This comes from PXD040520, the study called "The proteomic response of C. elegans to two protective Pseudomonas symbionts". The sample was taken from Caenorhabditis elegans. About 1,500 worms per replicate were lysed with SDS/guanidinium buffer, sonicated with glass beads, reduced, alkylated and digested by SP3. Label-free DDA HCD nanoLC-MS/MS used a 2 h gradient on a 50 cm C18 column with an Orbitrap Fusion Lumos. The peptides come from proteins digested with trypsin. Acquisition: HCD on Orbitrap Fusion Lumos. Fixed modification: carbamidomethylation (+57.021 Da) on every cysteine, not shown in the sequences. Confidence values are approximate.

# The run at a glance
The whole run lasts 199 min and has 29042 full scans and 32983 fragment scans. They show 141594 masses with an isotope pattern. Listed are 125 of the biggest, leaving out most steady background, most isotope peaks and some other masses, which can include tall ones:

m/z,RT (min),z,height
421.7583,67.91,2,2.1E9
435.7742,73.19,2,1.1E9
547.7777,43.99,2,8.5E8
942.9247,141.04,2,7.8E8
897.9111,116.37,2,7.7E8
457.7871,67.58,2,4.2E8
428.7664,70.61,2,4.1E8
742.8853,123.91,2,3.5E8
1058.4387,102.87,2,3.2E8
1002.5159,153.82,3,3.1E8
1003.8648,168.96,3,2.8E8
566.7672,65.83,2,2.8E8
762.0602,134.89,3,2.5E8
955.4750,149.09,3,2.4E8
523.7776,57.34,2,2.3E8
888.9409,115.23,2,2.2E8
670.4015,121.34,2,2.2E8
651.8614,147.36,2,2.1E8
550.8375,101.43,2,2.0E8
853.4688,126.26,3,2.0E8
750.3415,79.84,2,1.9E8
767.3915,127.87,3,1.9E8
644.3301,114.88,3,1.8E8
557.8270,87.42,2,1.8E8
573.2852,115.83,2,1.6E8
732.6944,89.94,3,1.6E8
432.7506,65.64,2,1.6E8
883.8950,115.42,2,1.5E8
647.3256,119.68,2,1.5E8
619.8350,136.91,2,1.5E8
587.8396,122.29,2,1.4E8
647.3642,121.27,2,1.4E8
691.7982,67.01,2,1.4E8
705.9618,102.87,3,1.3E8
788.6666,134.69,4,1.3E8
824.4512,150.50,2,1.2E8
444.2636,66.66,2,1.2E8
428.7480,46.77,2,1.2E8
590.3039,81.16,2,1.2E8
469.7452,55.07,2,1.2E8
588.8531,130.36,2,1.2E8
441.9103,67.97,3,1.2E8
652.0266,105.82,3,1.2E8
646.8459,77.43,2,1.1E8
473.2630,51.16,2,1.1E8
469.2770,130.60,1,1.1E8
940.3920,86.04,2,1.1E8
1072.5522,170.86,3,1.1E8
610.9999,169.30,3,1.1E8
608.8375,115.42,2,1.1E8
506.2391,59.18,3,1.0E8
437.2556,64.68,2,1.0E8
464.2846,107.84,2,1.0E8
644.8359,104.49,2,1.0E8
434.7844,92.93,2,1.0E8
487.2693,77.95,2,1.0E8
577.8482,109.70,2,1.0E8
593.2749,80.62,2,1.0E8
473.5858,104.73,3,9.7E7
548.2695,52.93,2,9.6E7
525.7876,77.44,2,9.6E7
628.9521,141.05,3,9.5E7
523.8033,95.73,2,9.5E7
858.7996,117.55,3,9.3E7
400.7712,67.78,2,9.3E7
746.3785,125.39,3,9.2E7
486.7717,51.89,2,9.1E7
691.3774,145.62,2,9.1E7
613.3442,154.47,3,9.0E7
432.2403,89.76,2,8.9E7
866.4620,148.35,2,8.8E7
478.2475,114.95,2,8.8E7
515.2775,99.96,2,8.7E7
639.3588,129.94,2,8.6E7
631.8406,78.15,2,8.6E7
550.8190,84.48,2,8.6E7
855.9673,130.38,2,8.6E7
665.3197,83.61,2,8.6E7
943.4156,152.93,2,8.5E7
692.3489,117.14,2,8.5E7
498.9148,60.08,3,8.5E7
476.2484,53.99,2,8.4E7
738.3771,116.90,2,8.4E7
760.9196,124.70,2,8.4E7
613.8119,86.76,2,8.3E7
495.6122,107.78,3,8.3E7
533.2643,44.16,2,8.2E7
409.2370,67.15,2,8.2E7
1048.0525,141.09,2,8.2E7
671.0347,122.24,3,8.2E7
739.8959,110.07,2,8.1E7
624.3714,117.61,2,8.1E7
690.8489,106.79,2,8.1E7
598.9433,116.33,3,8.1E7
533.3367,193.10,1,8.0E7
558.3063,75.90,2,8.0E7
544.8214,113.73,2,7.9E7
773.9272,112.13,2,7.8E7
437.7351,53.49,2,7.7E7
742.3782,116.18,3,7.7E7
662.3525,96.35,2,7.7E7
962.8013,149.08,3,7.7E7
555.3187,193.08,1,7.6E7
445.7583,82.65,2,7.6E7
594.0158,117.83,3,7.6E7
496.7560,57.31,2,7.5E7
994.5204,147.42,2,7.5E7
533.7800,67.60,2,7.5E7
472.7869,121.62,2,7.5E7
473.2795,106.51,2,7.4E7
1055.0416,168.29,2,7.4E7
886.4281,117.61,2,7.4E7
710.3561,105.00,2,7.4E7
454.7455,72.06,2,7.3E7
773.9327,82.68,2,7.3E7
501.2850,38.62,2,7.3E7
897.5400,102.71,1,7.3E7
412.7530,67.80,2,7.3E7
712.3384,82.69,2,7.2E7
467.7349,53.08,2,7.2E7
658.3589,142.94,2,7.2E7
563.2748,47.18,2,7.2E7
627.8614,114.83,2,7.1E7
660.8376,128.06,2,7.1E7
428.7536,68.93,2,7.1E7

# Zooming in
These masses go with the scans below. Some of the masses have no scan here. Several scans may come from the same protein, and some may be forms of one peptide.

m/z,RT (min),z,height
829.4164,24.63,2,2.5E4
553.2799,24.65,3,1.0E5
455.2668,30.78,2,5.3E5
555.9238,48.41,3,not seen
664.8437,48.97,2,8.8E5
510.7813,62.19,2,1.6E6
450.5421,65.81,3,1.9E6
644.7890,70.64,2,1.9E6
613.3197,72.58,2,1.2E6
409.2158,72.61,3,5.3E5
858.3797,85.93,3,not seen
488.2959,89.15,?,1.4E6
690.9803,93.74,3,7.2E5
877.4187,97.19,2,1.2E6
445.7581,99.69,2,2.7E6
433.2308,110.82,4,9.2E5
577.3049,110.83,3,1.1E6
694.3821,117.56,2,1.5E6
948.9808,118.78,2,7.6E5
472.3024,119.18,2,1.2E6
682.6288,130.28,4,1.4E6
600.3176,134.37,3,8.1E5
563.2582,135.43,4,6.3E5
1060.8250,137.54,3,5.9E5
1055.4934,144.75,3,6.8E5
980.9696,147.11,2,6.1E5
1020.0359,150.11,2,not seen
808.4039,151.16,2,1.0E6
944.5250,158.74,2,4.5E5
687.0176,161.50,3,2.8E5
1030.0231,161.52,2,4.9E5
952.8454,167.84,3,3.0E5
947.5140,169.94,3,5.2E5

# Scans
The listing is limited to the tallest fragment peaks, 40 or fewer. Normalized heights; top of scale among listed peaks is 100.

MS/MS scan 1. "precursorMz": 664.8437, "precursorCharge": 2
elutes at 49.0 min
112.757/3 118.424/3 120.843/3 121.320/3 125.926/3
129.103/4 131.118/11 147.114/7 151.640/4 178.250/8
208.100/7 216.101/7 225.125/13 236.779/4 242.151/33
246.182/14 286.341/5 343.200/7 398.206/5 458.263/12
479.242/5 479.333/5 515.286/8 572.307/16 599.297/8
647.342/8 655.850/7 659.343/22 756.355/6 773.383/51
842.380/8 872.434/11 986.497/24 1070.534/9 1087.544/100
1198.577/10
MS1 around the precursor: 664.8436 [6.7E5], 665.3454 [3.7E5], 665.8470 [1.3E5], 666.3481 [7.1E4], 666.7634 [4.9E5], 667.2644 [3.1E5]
Best match: IQTNVNSGGPDVK [very strong, 99%]
Source protein: Nidogen (nid-1, Q93791)
Matched peaks: 147.114 = y1 +K, 246.182 = y2 +V, 458.263 = y4 +PD, 515.286 = y5 +G, 572.307 = y6 +G, 659.343 = y7 +S, 773.383 = y8 +N, 986.497 = y10 +NV, 1087.544 = y11 +T, 242.151 = b2 +IQ, 343.200 = b3 +T, 129.103 = y1-H2O, 756.355 = y8-NH3, 1198.577 = y12-NH3, 599.297 = y12-H2O++, 225.125 = b2-NH3, 216.101 = TN internal

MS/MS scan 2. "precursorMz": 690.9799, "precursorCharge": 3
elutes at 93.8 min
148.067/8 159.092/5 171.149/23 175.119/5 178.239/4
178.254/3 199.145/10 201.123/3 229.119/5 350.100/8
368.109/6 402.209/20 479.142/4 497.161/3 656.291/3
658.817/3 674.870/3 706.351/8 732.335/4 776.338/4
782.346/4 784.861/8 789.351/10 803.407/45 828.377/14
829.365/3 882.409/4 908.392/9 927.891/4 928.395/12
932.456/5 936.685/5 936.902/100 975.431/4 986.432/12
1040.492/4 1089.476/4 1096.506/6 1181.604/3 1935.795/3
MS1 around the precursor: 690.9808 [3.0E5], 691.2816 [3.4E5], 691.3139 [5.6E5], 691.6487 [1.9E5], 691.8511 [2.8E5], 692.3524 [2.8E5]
Best match: not identified

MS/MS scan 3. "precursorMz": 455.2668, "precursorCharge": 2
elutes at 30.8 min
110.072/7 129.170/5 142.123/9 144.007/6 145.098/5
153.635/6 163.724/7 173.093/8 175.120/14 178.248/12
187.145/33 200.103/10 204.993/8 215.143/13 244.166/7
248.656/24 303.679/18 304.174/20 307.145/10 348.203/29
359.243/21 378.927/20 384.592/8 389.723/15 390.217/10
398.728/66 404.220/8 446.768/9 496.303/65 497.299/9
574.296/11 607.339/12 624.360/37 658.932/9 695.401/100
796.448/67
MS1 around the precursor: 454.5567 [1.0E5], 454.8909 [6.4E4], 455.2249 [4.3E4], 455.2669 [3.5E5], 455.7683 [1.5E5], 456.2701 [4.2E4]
Best match: ITAQHAIR [very strong, 99%]
Source protein: 4-hydroxyphenylpyruvate dioxygenase (hpd-1, Q22633)
Matched peaks: 175.120 = y1 +R, 359.243 = y3 +AI, 496.303 = y4 +H, 248.656 = y4++, 624.360 = y5 +Q, 695.401 = y6 +A, 348.203 = y6++, 796.448 = y7 +T, 398.728 = y7++, 215.143 = b2 +IT, 607.339 = y5-NH3, 304.174 = y5-NH3++, 389.723 = y7-H2O++, 390.217 = y7-NH3++, 187.145 = a2, 145.098 = TA-CO internal, 173.093 = TA internal, 200.103 = AQ internal, 110.072 = Imm-H

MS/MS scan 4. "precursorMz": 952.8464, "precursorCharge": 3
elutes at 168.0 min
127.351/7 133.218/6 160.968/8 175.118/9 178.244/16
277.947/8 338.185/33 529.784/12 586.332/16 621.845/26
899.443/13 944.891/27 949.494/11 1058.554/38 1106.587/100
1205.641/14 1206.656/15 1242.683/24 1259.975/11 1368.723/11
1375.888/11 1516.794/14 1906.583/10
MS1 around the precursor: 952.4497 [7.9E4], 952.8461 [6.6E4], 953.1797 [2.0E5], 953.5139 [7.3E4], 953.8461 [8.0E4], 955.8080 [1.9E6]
Best match: IGGLM[Oxidation]TISTPAIAVFYVPVTSGVIDYR [strong, 90%]
Source protein: Nidogen (nid-1, Q93791)
Matched peaks: 175.118 = y1 +R, 338.185 = y2 +Y, 1106.587 = y10, 1205.641 = y11 +V, 1368.723 = y12 +Y, 1058.554 = b11, 1242.683 = b13 +IA

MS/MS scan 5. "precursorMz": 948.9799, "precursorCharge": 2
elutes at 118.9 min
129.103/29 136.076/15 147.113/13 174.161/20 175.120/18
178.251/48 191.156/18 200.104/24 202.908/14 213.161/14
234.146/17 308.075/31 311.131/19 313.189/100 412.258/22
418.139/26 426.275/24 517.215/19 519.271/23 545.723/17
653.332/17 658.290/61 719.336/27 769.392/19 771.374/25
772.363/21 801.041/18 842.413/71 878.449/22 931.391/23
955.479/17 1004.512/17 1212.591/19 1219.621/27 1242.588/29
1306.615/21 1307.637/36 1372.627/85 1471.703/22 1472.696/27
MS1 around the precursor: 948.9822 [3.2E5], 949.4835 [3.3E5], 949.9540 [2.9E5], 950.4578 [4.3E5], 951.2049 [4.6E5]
Best match: IAQLVCEQIALCTYSK [very strong, 99%]
Source protein: dUTP diphosphatase (dut-1, G5EET2)
Matched peaks: 147.113 = y1 +K, 234.146 = y2 +S, 658.290 = y5 +CTY, 771.374 = y6 +L, 842.413 = y7 +A, 1212.591 = y10 +EQI, 1372.627 = y11 +C, 1471.703 = y12 +V, 313.189 = b3 +IAQ, 426.275 = b4 +L, 129.103 = y1-H2O, 200.104 = AQ internal, 213.161 = LV internal, 412.258 = AQLV internal, 418.139 = CEQ internal, 136.076 = Imm-Y, 1472.696 = y12 isotope

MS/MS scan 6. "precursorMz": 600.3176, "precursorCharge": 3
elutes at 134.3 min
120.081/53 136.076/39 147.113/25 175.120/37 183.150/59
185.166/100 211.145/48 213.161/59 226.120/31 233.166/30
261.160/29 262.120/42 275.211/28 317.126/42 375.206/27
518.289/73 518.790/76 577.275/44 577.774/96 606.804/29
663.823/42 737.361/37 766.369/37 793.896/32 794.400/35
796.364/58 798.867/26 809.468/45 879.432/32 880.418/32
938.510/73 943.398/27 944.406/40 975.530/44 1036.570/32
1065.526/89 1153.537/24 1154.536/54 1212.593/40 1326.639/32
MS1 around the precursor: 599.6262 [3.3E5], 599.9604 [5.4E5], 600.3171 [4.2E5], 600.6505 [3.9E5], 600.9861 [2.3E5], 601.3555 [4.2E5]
Best match: VLLFNFGENDFEVKK [very strong, 99%]
Source protein: dUTP diphosphatase (dut-1, G5EET2)
Matched peaks: 147.113 = y1 +K, 275.211 = y2 +K, 1065.526 = y9, 1212.593 = y10 +F, 606.804 = y10++, 1326.639 = y11 +N, 663.823 = y11++, 737.361 = y12++ +F, 793.896 = y13++ +L, 213.161 = b2 +VL, 185.166 = a2, 375.206 = LFN internal, 120.081 = Imm-F, 794.400 = y13++ isotope

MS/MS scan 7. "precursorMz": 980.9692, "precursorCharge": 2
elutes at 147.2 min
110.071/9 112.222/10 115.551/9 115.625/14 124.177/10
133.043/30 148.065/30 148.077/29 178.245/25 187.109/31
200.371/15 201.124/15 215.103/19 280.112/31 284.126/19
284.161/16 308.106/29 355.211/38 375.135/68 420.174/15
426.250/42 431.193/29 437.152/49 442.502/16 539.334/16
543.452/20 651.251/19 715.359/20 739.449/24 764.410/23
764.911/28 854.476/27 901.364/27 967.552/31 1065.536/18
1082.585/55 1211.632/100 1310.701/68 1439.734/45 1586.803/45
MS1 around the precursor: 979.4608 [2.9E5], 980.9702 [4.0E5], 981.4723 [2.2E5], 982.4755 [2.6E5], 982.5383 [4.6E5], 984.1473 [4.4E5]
Best match: DVCFEVEDLDSIIAHAK [very strong, 99%]
Source protein: 4-hydroxyphenylpyruvate dioxygenase (hpd-1, Q22633)
Matched peaks: 355.211 = y3 +HAK, 426.250 = y4 +A, 539.334 = y5 +I, 739.449 = y7 +SI, 854.476 = y8 +D, 967.552 = y9 +L, 1082.585 = y10 +D, 1211.632 = y11 +E, 1310.701 = y12 +V, 1439.734 = y13 +E, 1586.803 = y14 +F, 215.103 = b2 +DV, 375.135 = b3 +C, 651.251 = b5 +FE, 201.124 = y2-NH3, 187.109 = a2, 280.112 = CF-CO internal, 308.106 = CF internal, 437.152 = CFE internal, 110.071 = Imm-H, 133.043 = Imm-C(cam)

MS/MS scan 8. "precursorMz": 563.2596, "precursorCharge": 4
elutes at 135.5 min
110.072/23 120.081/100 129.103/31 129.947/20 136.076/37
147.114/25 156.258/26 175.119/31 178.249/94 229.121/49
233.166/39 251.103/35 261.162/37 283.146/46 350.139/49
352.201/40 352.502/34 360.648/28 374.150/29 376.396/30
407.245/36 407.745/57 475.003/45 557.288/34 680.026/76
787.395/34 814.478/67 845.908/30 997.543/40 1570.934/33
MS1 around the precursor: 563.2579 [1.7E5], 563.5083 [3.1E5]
Best match: unidentified

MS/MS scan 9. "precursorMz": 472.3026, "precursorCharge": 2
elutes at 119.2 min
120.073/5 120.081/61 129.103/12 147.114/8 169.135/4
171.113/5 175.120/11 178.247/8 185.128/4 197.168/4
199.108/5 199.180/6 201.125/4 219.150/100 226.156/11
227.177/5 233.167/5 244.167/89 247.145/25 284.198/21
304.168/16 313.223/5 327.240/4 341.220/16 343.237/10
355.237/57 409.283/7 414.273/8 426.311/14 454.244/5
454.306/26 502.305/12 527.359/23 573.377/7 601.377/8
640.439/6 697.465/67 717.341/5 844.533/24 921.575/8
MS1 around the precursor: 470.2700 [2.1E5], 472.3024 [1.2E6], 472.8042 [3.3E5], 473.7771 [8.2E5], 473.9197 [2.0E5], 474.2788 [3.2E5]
Best match: VFGILAVPK [very strong, 99%]
Source protein: Nidogen (nid-1, Q93791)
Matched peaks: 147.114 = y1 +K, 244.167 = y2 +P, 343.237 = y3 +V, 414.273 = y4 +A, 527.359 = y5 +L, 640.439 = y6 +I, 697.465 = y7 +G, 844.533 = y8 +F, 247.145 = b2 +VF, 304.168 = b3 +G, 601.377 = b6 +ILA, 129.103 = y1-H2O, 226.156 = y2-H2O, 219.150 = a2, 573.377 = a6, 171.113 = GI internal, 185.128 = LA internal, 199.180 = IL-CO internal, 227.177 = IL internal, 284.198 = GIL internal, 355.237 = GILA internal, 120.081 = Imm-F

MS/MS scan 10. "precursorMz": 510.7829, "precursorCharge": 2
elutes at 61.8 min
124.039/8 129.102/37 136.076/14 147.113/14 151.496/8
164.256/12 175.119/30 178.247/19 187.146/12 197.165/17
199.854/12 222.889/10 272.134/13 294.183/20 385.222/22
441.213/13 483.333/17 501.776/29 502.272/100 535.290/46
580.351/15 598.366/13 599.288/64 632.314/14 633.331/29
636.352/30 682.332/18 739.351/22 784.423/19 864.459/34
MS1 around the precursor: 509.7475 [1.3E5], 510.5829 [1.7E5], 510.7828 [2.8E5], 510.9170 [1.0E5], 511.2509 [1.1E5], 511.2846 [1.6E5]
Best match: RLDTFVNR [very strong, 99%]
Source protein: RNA-binding S4 domain-containing protein (C47B2.9, Q9U3L4)
Matched peaks: 175.119 = y1 +R, 535.290 = y4 +FVN, 636.352 = y5 +T, 864.459 = y7 +LD, 385.222 = b3 +RLD, 633.331 = b5 +TF, 272.134 = y2-NH3, 501.776 = prec-H2O++, 502.272 = prec-NH3++

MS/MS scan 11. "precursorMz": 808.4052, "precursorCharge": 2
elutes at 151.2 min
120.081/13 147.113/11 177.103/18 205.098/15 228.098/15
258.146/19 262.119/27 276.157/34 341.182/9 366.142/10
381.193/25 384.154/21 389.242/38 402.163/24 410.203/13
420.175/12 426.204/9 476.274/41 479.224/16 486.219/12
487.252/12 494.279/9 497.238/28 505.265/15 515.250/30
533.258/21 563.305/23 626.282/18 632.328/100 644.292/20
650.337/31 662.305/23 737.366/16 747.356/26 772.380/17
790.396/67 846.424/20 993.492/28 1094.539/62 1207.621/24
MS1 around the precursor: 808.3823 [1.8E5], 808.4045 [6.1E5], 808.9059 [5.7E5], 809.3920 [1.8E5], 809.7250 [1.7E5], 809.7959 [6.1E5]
Best match: GFGFITFVDPSSVDK [very strong, 99%]
Source protein: RNA-binding protein Musashi homolog 1 (msi-1, G5EFS2)
Matched peaks: 147.113 = y1 +K, 632.328 = y6, 747.356 = y7 +D, 846.424 = y8 +V, 993.492 = y9 +F, 1094.539 = y10 +T, 1207.621 = y11 +I, 205.098 = b2 +GF, 262.119 = b3 +G, 177.103 = a2, 486.219 = PSSVD internal, 120.081 = Imm-F

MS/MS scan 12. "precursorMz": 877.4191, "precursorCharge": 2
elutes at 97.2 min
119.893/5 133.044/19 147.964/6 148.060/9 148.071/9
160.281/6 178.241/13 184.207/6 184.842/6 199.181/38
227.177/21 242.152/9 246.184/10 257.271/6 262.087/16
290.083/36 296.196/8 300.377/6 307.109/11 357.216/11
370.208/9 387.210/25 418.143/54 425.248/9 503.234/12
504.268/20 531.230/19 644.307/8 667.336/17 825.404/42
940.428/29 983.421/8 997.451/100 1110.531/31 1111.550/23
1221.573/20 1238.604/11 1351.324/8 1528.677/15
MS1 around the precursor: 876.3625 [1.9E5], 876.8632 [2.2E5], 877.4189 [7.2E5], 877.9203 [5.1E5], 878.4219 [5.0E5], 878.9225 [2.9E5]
Best match: LICEQIGN[Deamidated]GTYEEVK [very strong, 99%]
Source protein: dUTP diphosphatase (dut-1, G5EET2)
Matched peaks: 246.184 = y2 +VK, 504.268 = y4 +EE, 667.336 = y5 +Y, 825.404 = y7 +GT, 940.428 = y8 +N[Deamidated], 997.451 = y9 +G, 1110.531 = y10 +I, 1238.604 = y11 +Q, 227.177 = b2 +LI, 387.210 = b3 +C, 644.307 = b5 +EQ, 357.216 = y3-H2O, 1221.573 = y11-NH3, 199.181 = a2, 242.152 = QI internal, 262.087 = CE-CO internal, 290.083 = CE internal, 418.143 = CEQ internal, 531.230 = ICEQ internal, 133.044 = Imm-C(cam)

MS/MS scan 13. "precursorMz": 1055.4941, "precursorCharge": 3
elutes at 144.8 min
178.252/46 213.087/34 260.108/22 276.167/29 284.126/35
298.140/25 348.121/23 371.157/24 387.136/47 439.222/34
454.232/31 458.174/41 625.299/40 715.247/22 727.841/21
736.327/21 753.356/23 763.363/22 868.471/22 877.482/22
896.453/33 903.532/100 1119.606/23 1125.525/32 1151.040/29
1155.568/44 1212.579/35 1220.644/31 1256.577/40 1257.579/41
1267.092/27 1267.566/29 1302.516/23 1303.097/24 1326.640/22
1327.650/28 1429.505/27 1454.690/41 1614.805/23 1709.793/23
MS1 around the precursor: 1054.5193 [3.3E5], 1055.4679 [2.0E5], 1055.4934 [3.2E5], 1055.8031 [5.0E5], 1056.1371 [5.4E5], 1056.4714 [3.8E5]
Best match: VGLNFLDHCVGNQPDLQMDSAVQWYEK as its M+1 isotope [strong, 90%]
Source protein: 4-hydroxyphenylpyruvate dioxygenase (hpd-1, Q22633)
Matched peaks: 439.222 = y3 +YEK, 625.299 = y4 +W, 753.356 = y5 +Q, 1125.525 = y9, 1256.577 = y10 +M, 1709.793 = y14, 896.453 = b8, 1155.568 = b10 +CV, 1212.579 = b11 +G, 1326.640 = b12 +N, 1454.690 = b13 +Q, 727.841 = b13++, 736.327 = y5-NH3, 868.471 = a8, 454.232 = QPDL internal, 1257.579 = y10 isotope, 1327.650 = b12 isotope

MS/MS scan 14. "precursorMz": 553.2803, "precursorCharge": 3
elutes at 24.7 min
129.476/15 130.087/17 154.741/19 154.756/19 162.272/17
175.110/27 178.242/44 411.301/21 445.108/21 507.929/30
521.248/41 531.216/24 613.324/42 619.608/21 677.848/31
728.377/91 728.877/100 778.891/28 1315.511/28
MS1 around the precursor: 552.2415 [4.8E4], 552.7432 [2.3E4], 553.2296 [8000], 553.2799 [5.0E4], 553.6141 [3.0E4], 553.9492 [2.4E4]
Best match: TTTETRPQQNTGAPR [strong, 90%]
Source protein: PDZ and LIM domain protein Zasp (alp-1, G5EFL5)
Matched peaks: 613.324 = y11++, 677.848 = y12++ +E, 728.377 = y13++ +T, 778.891 = y14++ +T, 175.110 = a2, 728.877 = y13++ isotope

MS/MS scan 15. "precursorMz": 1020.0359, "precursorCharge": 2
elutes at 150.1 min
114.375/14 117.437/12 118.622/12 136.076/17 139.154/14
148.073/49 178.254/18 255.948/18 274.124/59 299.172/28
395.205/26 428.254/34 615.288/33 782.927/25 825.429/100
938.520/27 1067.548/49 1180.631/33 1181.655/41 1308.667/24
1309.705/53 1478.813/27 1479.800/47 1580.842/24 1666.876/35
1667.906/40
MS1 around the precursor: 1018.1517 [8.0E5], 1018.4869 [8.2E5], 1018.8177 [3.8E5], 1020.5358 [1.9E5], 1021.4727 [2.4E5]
Best match: LCVSTGLQIELPIGYYGR [very strong, 99%]
Source protein: dUTP diphosphatase (dut-1, G5EET2)
Matched peaks: 395.205 = y3 +YGR, 615.288 = y5 +GY, 825.429 = y7 +PI, 938.520 = y8 +L, 1067.548 = y9 +E, 1180.631 = y10 +I, 1478.813 = y13 +GLQ, 1666.876 = y15 +ST, 274.124 = b2 +LC, 299.172 = GLQ internal, 136.076 = Imm-Y

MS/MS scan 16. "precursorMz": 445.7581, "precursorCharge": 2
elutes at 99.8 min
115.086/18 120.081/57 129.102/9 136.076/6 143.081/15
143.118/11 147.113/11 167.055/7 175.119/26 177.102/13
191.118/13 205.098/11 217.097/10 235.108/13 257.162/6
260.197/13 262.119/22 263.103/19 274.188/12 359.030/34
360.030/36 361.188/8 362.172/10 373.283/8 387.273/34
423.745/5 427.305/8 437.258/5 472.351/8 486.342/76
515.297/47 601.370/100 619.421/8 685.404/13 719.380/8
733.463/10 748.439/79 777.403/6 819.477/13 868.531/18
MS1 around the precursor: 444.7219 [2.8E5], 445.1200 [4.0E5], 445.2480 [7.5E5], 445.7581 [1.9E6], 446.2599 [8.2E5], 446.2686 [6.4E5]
Best match: AAFDVIVR [very strong, 99%]
Source protein: Nidogen (nid-1, Q93791)
Matched peaks: 175.119 = y1 +R, 274.188 = y2 +V, 387.273 = y3 +I, 486.342 = y4 +V, 601.370 = y5 +D, 748.439 = y6 +F, 819.477 = y7 +A, 143.081 = b2 +AA, 257.162 = y2-NH3, 115.086 = a2, 235.108 = FD-CO internal, 263.103 = FD internal, 362.172 = FDV internal, 120.081 = Imm-F

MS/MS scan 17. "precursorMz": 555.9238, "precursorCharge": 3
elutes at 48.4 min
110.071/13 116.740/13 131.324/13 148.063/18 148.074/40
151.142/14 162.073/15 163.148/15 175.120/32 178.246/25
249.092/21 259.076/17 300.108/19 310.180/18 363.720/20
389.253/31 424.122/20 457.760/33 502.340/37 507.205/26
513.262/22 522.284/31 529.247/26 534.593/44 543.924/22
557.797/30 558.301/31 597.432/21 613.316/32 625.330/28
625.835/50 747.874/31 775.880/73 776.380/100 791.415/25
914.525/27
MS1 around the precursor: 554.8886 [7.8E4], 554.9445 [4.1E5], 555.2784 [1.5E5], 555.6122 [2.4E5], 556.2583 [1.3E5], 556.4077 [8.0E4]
Best match: M[Oxidation]EM[Oxidation]QAESTSHITIR [very strong, 99%]
Source protein: dUTP diphosphatase (dut-1, G5EET2)
Matched peaks: 175.120 = y1 +R, 389.253 = y3 +TI, 502.340 = y4 +I, 363.720 = y6++ +SH, 914.525 = y8 +ST, 457.760 = y8++, 522.284 = y9++ +E, 557.797 = y10++ +A, 424.122 = b3 +M[Oxidation]EM[Oxidation], 613.316 = y11-NH3++, 259.076 = b2-H2O, 249.092 = a2, 534.593 = prec-CH4SO+++, 110.071 = Imm-H, 558.301 = y10++ isotope

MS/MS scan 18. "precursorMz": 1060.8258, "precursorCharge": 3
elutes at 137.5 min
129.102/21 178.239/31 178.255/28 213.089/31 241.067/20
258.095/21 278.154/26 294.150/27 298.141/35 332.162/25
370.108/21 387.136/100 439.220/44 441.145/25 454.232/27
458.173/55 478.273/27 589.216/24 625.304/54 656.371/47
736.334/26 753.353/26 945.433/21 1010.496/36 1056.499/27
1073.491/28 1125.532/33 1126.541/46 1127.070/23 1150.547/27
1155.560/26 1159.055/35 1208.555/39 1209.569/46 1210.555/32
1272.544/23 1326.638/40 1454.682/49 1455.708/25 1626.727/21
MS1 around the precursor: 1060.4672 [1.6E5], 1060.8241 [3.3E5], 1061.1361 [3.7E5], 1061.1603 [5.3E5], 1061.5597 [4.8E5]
Best match: VGLNFLDHCVGNQPDLQM[Oxidation]DSAVQWYEK as its M+1 isotope [strong, 90%]
Source protein: 4-hydroxyphenylpyruvate dioxygenase (hpd-1, Q22633)
Matched peaks: 439.220 = y3 +YEK, 625.304 = y4 +W, 753.353 = y5 +Q, 1010.496 = y8 +SAV, 1125.532 = y9 +D, 1272.544 = y10 +M[Oxidation], 1056.499 = b9, 1155.560 = b10 +V, 1326.638 = b12 +GN, 1454.682 = b13 +Q, 736.334 = y5-NH3, 1208.555 = y10-CH4SO, 945.433 = b17-H2O++, 129.102 = a2, 454.232 = QPDL internal, 1126.541 = y9 isotope

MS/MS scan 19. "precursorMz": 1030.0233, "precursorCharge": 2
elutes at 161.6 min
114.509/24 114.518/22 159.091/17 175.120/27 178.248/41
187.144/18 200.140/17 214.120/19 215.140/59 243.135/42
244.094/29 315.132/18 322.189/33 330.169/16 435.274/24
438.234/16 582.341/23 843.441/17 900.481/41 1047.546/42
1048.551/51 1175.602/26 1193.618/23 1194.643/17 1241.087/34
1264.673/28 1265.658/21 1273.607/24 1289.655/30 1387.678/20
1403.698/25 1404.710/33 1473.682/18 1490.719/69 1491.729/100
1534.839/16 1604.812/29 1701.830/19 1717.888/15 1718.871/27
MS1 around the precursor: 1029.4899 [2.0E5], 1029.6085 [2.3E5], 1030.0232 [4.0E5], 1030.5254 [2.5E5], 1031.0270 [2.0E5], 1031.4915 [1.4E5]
Best match: ELVNLSNNQFGNFFIFR [very strong, 99%]
Source protein: Nidogen (nid-1, Q93791)
Matched peaks: 175.120 = y1 +R, 322.189 = y2 +F, 435.274 = y3 +I, 582.341 = y4 +F, 843.441 = y6 +NF, 900.481 = y7 +G, 1047.546 = y8 +F, 1175.602 = y9 +Q, 1289.655 = y10 +N, 1403.698 = y11 +N, 1490.719 = y12 +S, 243.135 = b2 +EL, 1473.682 = y12-NH3, 438.234 = b4-H2O, 215.140 = a2, 214.120 = VN internal, 1048.551 = y8 isotope, 1404.710 = y11 isotope, 1491.729 = y12 isotope

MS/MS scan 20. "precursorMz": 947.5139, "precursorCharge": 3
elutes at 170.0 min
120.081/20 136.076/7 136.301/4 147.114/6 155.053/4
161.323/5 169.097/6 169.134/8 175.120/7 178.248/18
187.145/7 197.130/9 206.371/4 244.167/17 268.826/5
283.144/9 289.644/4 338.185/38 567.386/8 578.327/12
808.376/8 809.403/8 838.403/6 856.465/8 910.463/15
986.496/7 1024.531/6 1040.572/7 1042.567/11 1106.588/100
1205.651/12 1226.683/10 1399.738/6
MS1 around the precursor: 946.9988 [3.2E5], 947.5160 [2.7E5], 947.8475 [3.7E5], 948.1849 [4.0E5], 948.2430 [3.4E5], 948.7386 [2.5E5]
Compared with scan 4, this peptide measures about 16.00 Da lighter. The peaks in common include scan 4's y1, y2, y10 and y11. Moved by the same mass: scan 4's b11 to 1042.567, b13 to 1226.683.
Best match: IGGLMTISTPAIAVFYVPVTSGVIDYR [strong, 90%]
Source protein: Nidogen (nid-1, Q93791)
Matched peaks: 175.120 = y1 +R, 338.185 = y2 +Y, 809.403 = y7, 910.463 = y8 +T, 1106.588 = y10 +PV, 1205.651 = y11 +V, 1042.567 = b11, 1226.683 = b13 +IA, 856.465 = b9-H2O, 1024.531 = b11-H2O, 169.097 = PA internal, 169.134 = VP-CO internal, 197.130 = VP internal, 120.081 = Imm-F, 136.076 = Imm-Y

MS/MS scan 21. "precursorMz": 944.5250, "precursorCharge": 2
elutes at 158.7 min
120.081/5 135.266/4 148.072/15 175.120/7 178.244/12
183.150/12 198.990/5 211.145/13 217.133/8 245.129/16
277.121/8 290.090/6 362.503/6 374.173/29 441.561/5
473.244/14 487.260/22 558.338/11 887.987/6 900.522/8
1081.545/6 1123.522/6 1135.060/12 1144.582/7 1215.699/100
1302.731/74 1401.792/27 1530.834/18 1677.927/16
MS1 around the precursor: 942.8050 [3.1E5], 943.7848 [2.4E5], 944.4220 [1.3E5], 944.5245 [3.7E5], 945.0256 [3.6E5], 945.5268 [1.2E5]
Best match: LPFEVSPSSTLESLIIR [strong, 90%]
Source protein: NEDD8-activating enzyme E1 catalytic subunit (rfl-1, Q19360)
Matched peaks: 175.120 = y1 +R, 1215.699 = y11, 1302.731 = y12 +S, 1401.792 = y13 +V, 1530.834 = y14 +E, 1677.927 = y15 +F, 887.987 = y16++ +P, 211.145 = b2 +LP, 487.260 = b4 +FE, 183.150 = a2, 217.133 = PF-CO internal, 245.129 = PF internal, 277.121 = FE internal, 374.173 = PFE internal, 473.244 = PFEV internal, 120.081 = Imm-F

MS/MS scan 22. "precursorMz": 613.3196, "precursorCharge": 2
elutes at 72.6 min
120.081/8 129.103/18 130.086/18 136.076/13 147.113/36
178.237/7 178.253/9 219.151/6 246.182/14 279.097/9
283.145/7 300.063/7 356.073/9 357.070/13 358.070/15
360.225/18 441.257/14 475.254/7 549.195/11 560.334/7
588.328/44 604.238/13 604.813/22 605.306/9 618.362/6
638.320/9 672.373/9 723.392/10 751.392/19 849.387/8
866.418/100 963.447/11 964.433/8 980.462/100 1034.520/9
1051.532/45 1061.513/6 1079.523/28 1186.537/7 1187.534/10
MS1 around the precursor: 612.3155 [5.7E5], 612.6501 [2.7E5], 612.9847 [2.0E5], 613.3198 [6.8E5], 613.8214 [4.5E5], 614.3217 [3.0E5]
Best match: RGNLFYDNVK [very strong, 99%]
Source protein: 4-hydroxyphenylpyruvate dioxygenase (hpd-1, Q22633)
Matched peaks: 147.113 = y1 +K, 246.182 = y2 +V, 360.225 = y3 +N, 475.254 = y4 +D, 638.320 = y5 +Y, 441.257 = b4, 588.328 = b5 +F, 751.392 = b6 +Y, 866.418 = b7 +D, 980.462 = b8 +N, 1079.523 = b9 +V, 129.103 = y1-H2O, 130.086 = y1-NH3, 1051.532 = y9-H2O, 849.387 = b7-NH3, 1061.513 = b9-H2O, 560.334 = a5, 723.392 = a6, 604.813 = prec-NH3++, 279.097 = YD internal, 120.081 = Imm-F, 136.076 = Imm-Y

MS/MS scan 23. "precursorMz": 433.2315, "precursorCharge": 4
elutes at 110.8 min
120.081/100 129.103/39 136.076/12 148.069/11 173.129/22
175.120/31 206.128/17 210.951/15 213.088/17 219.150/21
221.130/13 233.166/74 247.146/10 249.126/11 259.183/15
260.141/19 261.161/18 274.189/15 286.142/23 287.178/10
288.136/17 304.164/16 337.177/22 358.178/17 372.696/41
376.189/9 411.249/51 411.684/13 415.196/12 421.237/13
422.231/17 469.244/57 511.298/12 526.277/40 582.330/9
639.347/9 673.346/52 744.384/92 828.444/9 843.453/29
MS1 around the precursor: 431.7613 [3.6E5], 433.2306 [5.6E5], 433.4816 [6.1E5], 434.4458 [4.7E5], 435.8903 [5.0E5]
Best match: GAKPDIGTFVAFDHVR [very strong, 99%]
Source protein: 4-hydroxyphenylpyruvate dioxygenase (hpd-1, Q22633)
Matched peaks: 175.120 = y1 +R, 274.189 = y2 +V, 411.249 = y3 +H, 206.128 = y3++, 526.277 = y4 +D, 673.346 = y5 +F, 337.177 = y5++, 744.384 = y6 +A, 372.696 = y6++, 843.453 = y7 +V, 422.231 = y7++, 469.244 = b5, 582.330 = b6 +I, 639.347 = b7 +G, 828.444 = y15-NH3++, 213.088 = PD internal, 219.150 = FV-CO internal, 221.130 = TF-CO internal, 247.146 = FV internal, 249.126 = TF internal, 286.142 = DIG internal, 120.081 = Imm-F

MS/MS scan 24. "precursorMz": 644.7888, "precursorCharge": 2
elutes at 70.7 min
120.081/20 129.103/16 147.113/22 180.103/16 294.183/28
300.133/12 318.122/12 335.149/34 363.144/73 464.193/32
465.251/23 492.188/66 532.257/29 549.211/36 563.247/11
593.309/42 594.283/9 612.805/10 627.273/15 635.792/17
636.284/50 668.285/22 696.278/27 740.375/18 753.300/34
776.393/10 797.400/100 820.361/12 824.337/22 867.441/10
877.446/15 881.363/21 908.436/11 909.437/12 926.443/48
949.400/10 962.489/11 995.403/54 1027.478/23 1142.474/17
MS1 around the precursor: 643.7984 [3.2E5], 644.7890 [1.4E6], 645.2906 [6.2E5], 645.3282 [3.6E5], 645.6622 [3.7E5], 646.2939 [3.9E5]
Best match: [Gln->pyro-Glu]-QNHEGFGAGNFK [very strong, 99%]
Source protein: 4-hydroxyphenylpyruvate dioxygenase (hpd-1, Q22633)
Matched peaks: 147.113 = y1 +K, 294.183 = y2 +F, 465.251 = y4 +GN, 593.309 = y6 +GA, 740.375 = y7 +F, 797.400 = y8 +G, 926.443 = y9 +E, 532.257 = y10++ +H, 363.144 = b3 +[Gln->pyro-Glu]-QNH, 492.188 = b4 +E, 549.211 = b5 +G, 696.278 = b6 +F, 753.300 = b7 +G, 824.337 = b8 +A, 881.363 = b9 +G, 995.403 = b10 +N, 1142.474 = b11 +F, 129.103 = y1-H2O, 908.436 = y9-H2O, 335.149 = a3, 464.193 = a4, 668.285 = a6, 635.792 = prec-H2O++, 636.284 = prec-NH3++, 300.133 = GAGN internal, 120.081 = Imm-F, 909.437 = y9-H2O isotope

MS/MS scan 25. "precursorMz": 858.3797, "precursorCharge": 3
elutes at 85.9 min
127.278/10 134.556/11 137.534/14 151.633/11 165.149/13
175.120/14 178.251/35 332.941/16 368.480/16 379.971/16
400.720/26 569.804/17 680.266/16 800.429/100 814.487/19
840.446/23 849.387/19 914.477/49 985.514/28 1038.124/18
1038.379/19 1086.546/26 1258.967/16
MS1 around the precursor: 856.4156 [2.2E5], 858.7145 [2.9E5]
Best match: GAGGFGSTGESTM[Oxidation]NSETANPATNLER as its M+1 isotope [weak, 60%] or something unlisted [weak, 40%]
Source protein: dUTP diphosphatase (dut-1, G5EET2), if the peptide is right
Matched peaks: 175.120 = y1 +R, 800.429 = y7, 400.720 = y7++, 914.477 = y8 +N, 985.514 = y9 +A, 1086.546 = y10 +T

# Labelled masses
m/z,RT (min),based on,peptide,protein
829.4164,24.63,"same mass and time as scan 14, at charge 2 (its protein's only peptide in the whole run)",TTTETRPQQNTGAPR,alp-1 (rests on one peptide)
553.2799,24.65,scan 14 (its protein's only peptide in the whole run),TTTETRPQQNTGAPR,alp-1 (rests on one peptide)
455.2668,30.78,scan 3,ITAQHAIR,hpd-1
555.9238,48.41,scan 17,M[Oxidation]EM[Oxidation]QAESTSHITIR,dut-1
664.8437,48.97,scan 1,IQTNVNSGGPDVK,nid-1
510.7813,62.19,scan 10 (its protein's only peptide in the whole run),RLDTFVNR,C47B2.9 (rests on one peptide)
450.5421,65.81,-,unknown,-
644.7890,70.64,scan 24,[Gln->pyro-Glu]-QNHEGFGAGNFK,hpd-1
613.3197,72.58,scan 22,RGNLFYDNVK,hpd-1
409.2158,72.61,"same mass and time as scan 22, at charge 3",RGNLFYDNVK,hpd-1
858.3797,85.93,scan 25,GAGGFGSTGESTM[Oxidation]NSETANPATNLER as its M+1 isotope (uncertain),"dut-1, if the peptide is right"
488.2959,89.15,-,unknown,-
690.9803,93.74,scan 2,unknown,-
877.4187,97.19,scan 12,LICEQIGN[Deamidated]GTYEEVK,dut-1
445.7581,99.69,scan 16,AAFDVIVR,nid-1
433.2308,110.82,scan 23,GAKPDIGTFVAFDHVR,hpd-1
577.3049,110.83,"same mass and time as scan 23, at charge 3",GAKPDIGTFVAFDHVR,hpd-1
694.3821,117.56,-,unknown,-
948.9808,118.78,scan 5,IAQLVCEQIALCTYSK,dut-1
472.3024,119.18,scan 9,VFGILAVPK,nid-1
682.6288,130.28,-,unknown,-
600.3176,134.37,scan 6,VLLFNFGENDFEVKK,dut-1
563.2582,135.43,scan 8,unknown,-
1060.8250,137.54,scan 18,VGLNFLDHCVGNQPDLQM[Oxidation]DSAVQWYEK as its M+1 isotope,hpd-1
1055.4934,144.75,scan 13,VGLNFLDHCVGNQPDLQMDSAVQWYEK as its M+1 isotope,hpd-1
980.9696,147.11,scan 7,DVCFEVEDLDSIIAHAK,hpd-1
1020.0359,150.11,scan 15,LCVSTGLQIELPIGYYGR,dut-1
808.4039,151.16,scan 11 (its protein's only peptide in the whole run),GFGFITFVDPSSVDK,msi-1 (rests on one peptide)
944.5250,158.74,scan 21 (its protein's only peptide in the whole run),LPFEVSPSSTLESLIIR,rfl-1 (rests on one peptide)
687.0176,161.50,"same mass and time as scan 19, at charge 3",ELVNLSNNQFGNFFIFR,nid-1
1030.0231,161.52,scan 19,ELVNLSNNQFGNFFIFR,nid-1
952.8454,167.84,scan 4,IGGLM[Oxidation]TISTPAIAVFYVPVTSGVIDYR,nid-1
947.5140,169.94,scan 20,IGGLMTISTPAIAVFYVPVTSGVIDYR,nid-1

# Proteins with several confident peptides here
- Scans 1, 4, 9, 16, 19 and 20: 5 peptides of Nidogen (nid-1, Q93791). These scans cover residues 80-106, 197-226, 551-558 and 1536-1544 of its 1584 residues.
- Scans 3, 7, 13, 18, 22, 23 and 24: 6 peptides of 4-hydroxyphenylpyruvate dioxygenase (hpd-1, Q22633). These scans cover residues 7-22, 55-62, 94-110, 175-201, 355-366 and 379-388 of its 393 residues.
- Scans 5, 6, 12, 15 and 17: 5 peptides of dUTP diphosphatase (dut-1, G5EET2). These scans cover residues 19-32, 69-86, 137-151, 435-449 and 453-468 of its 491 residues. Scan 25 may belong here too.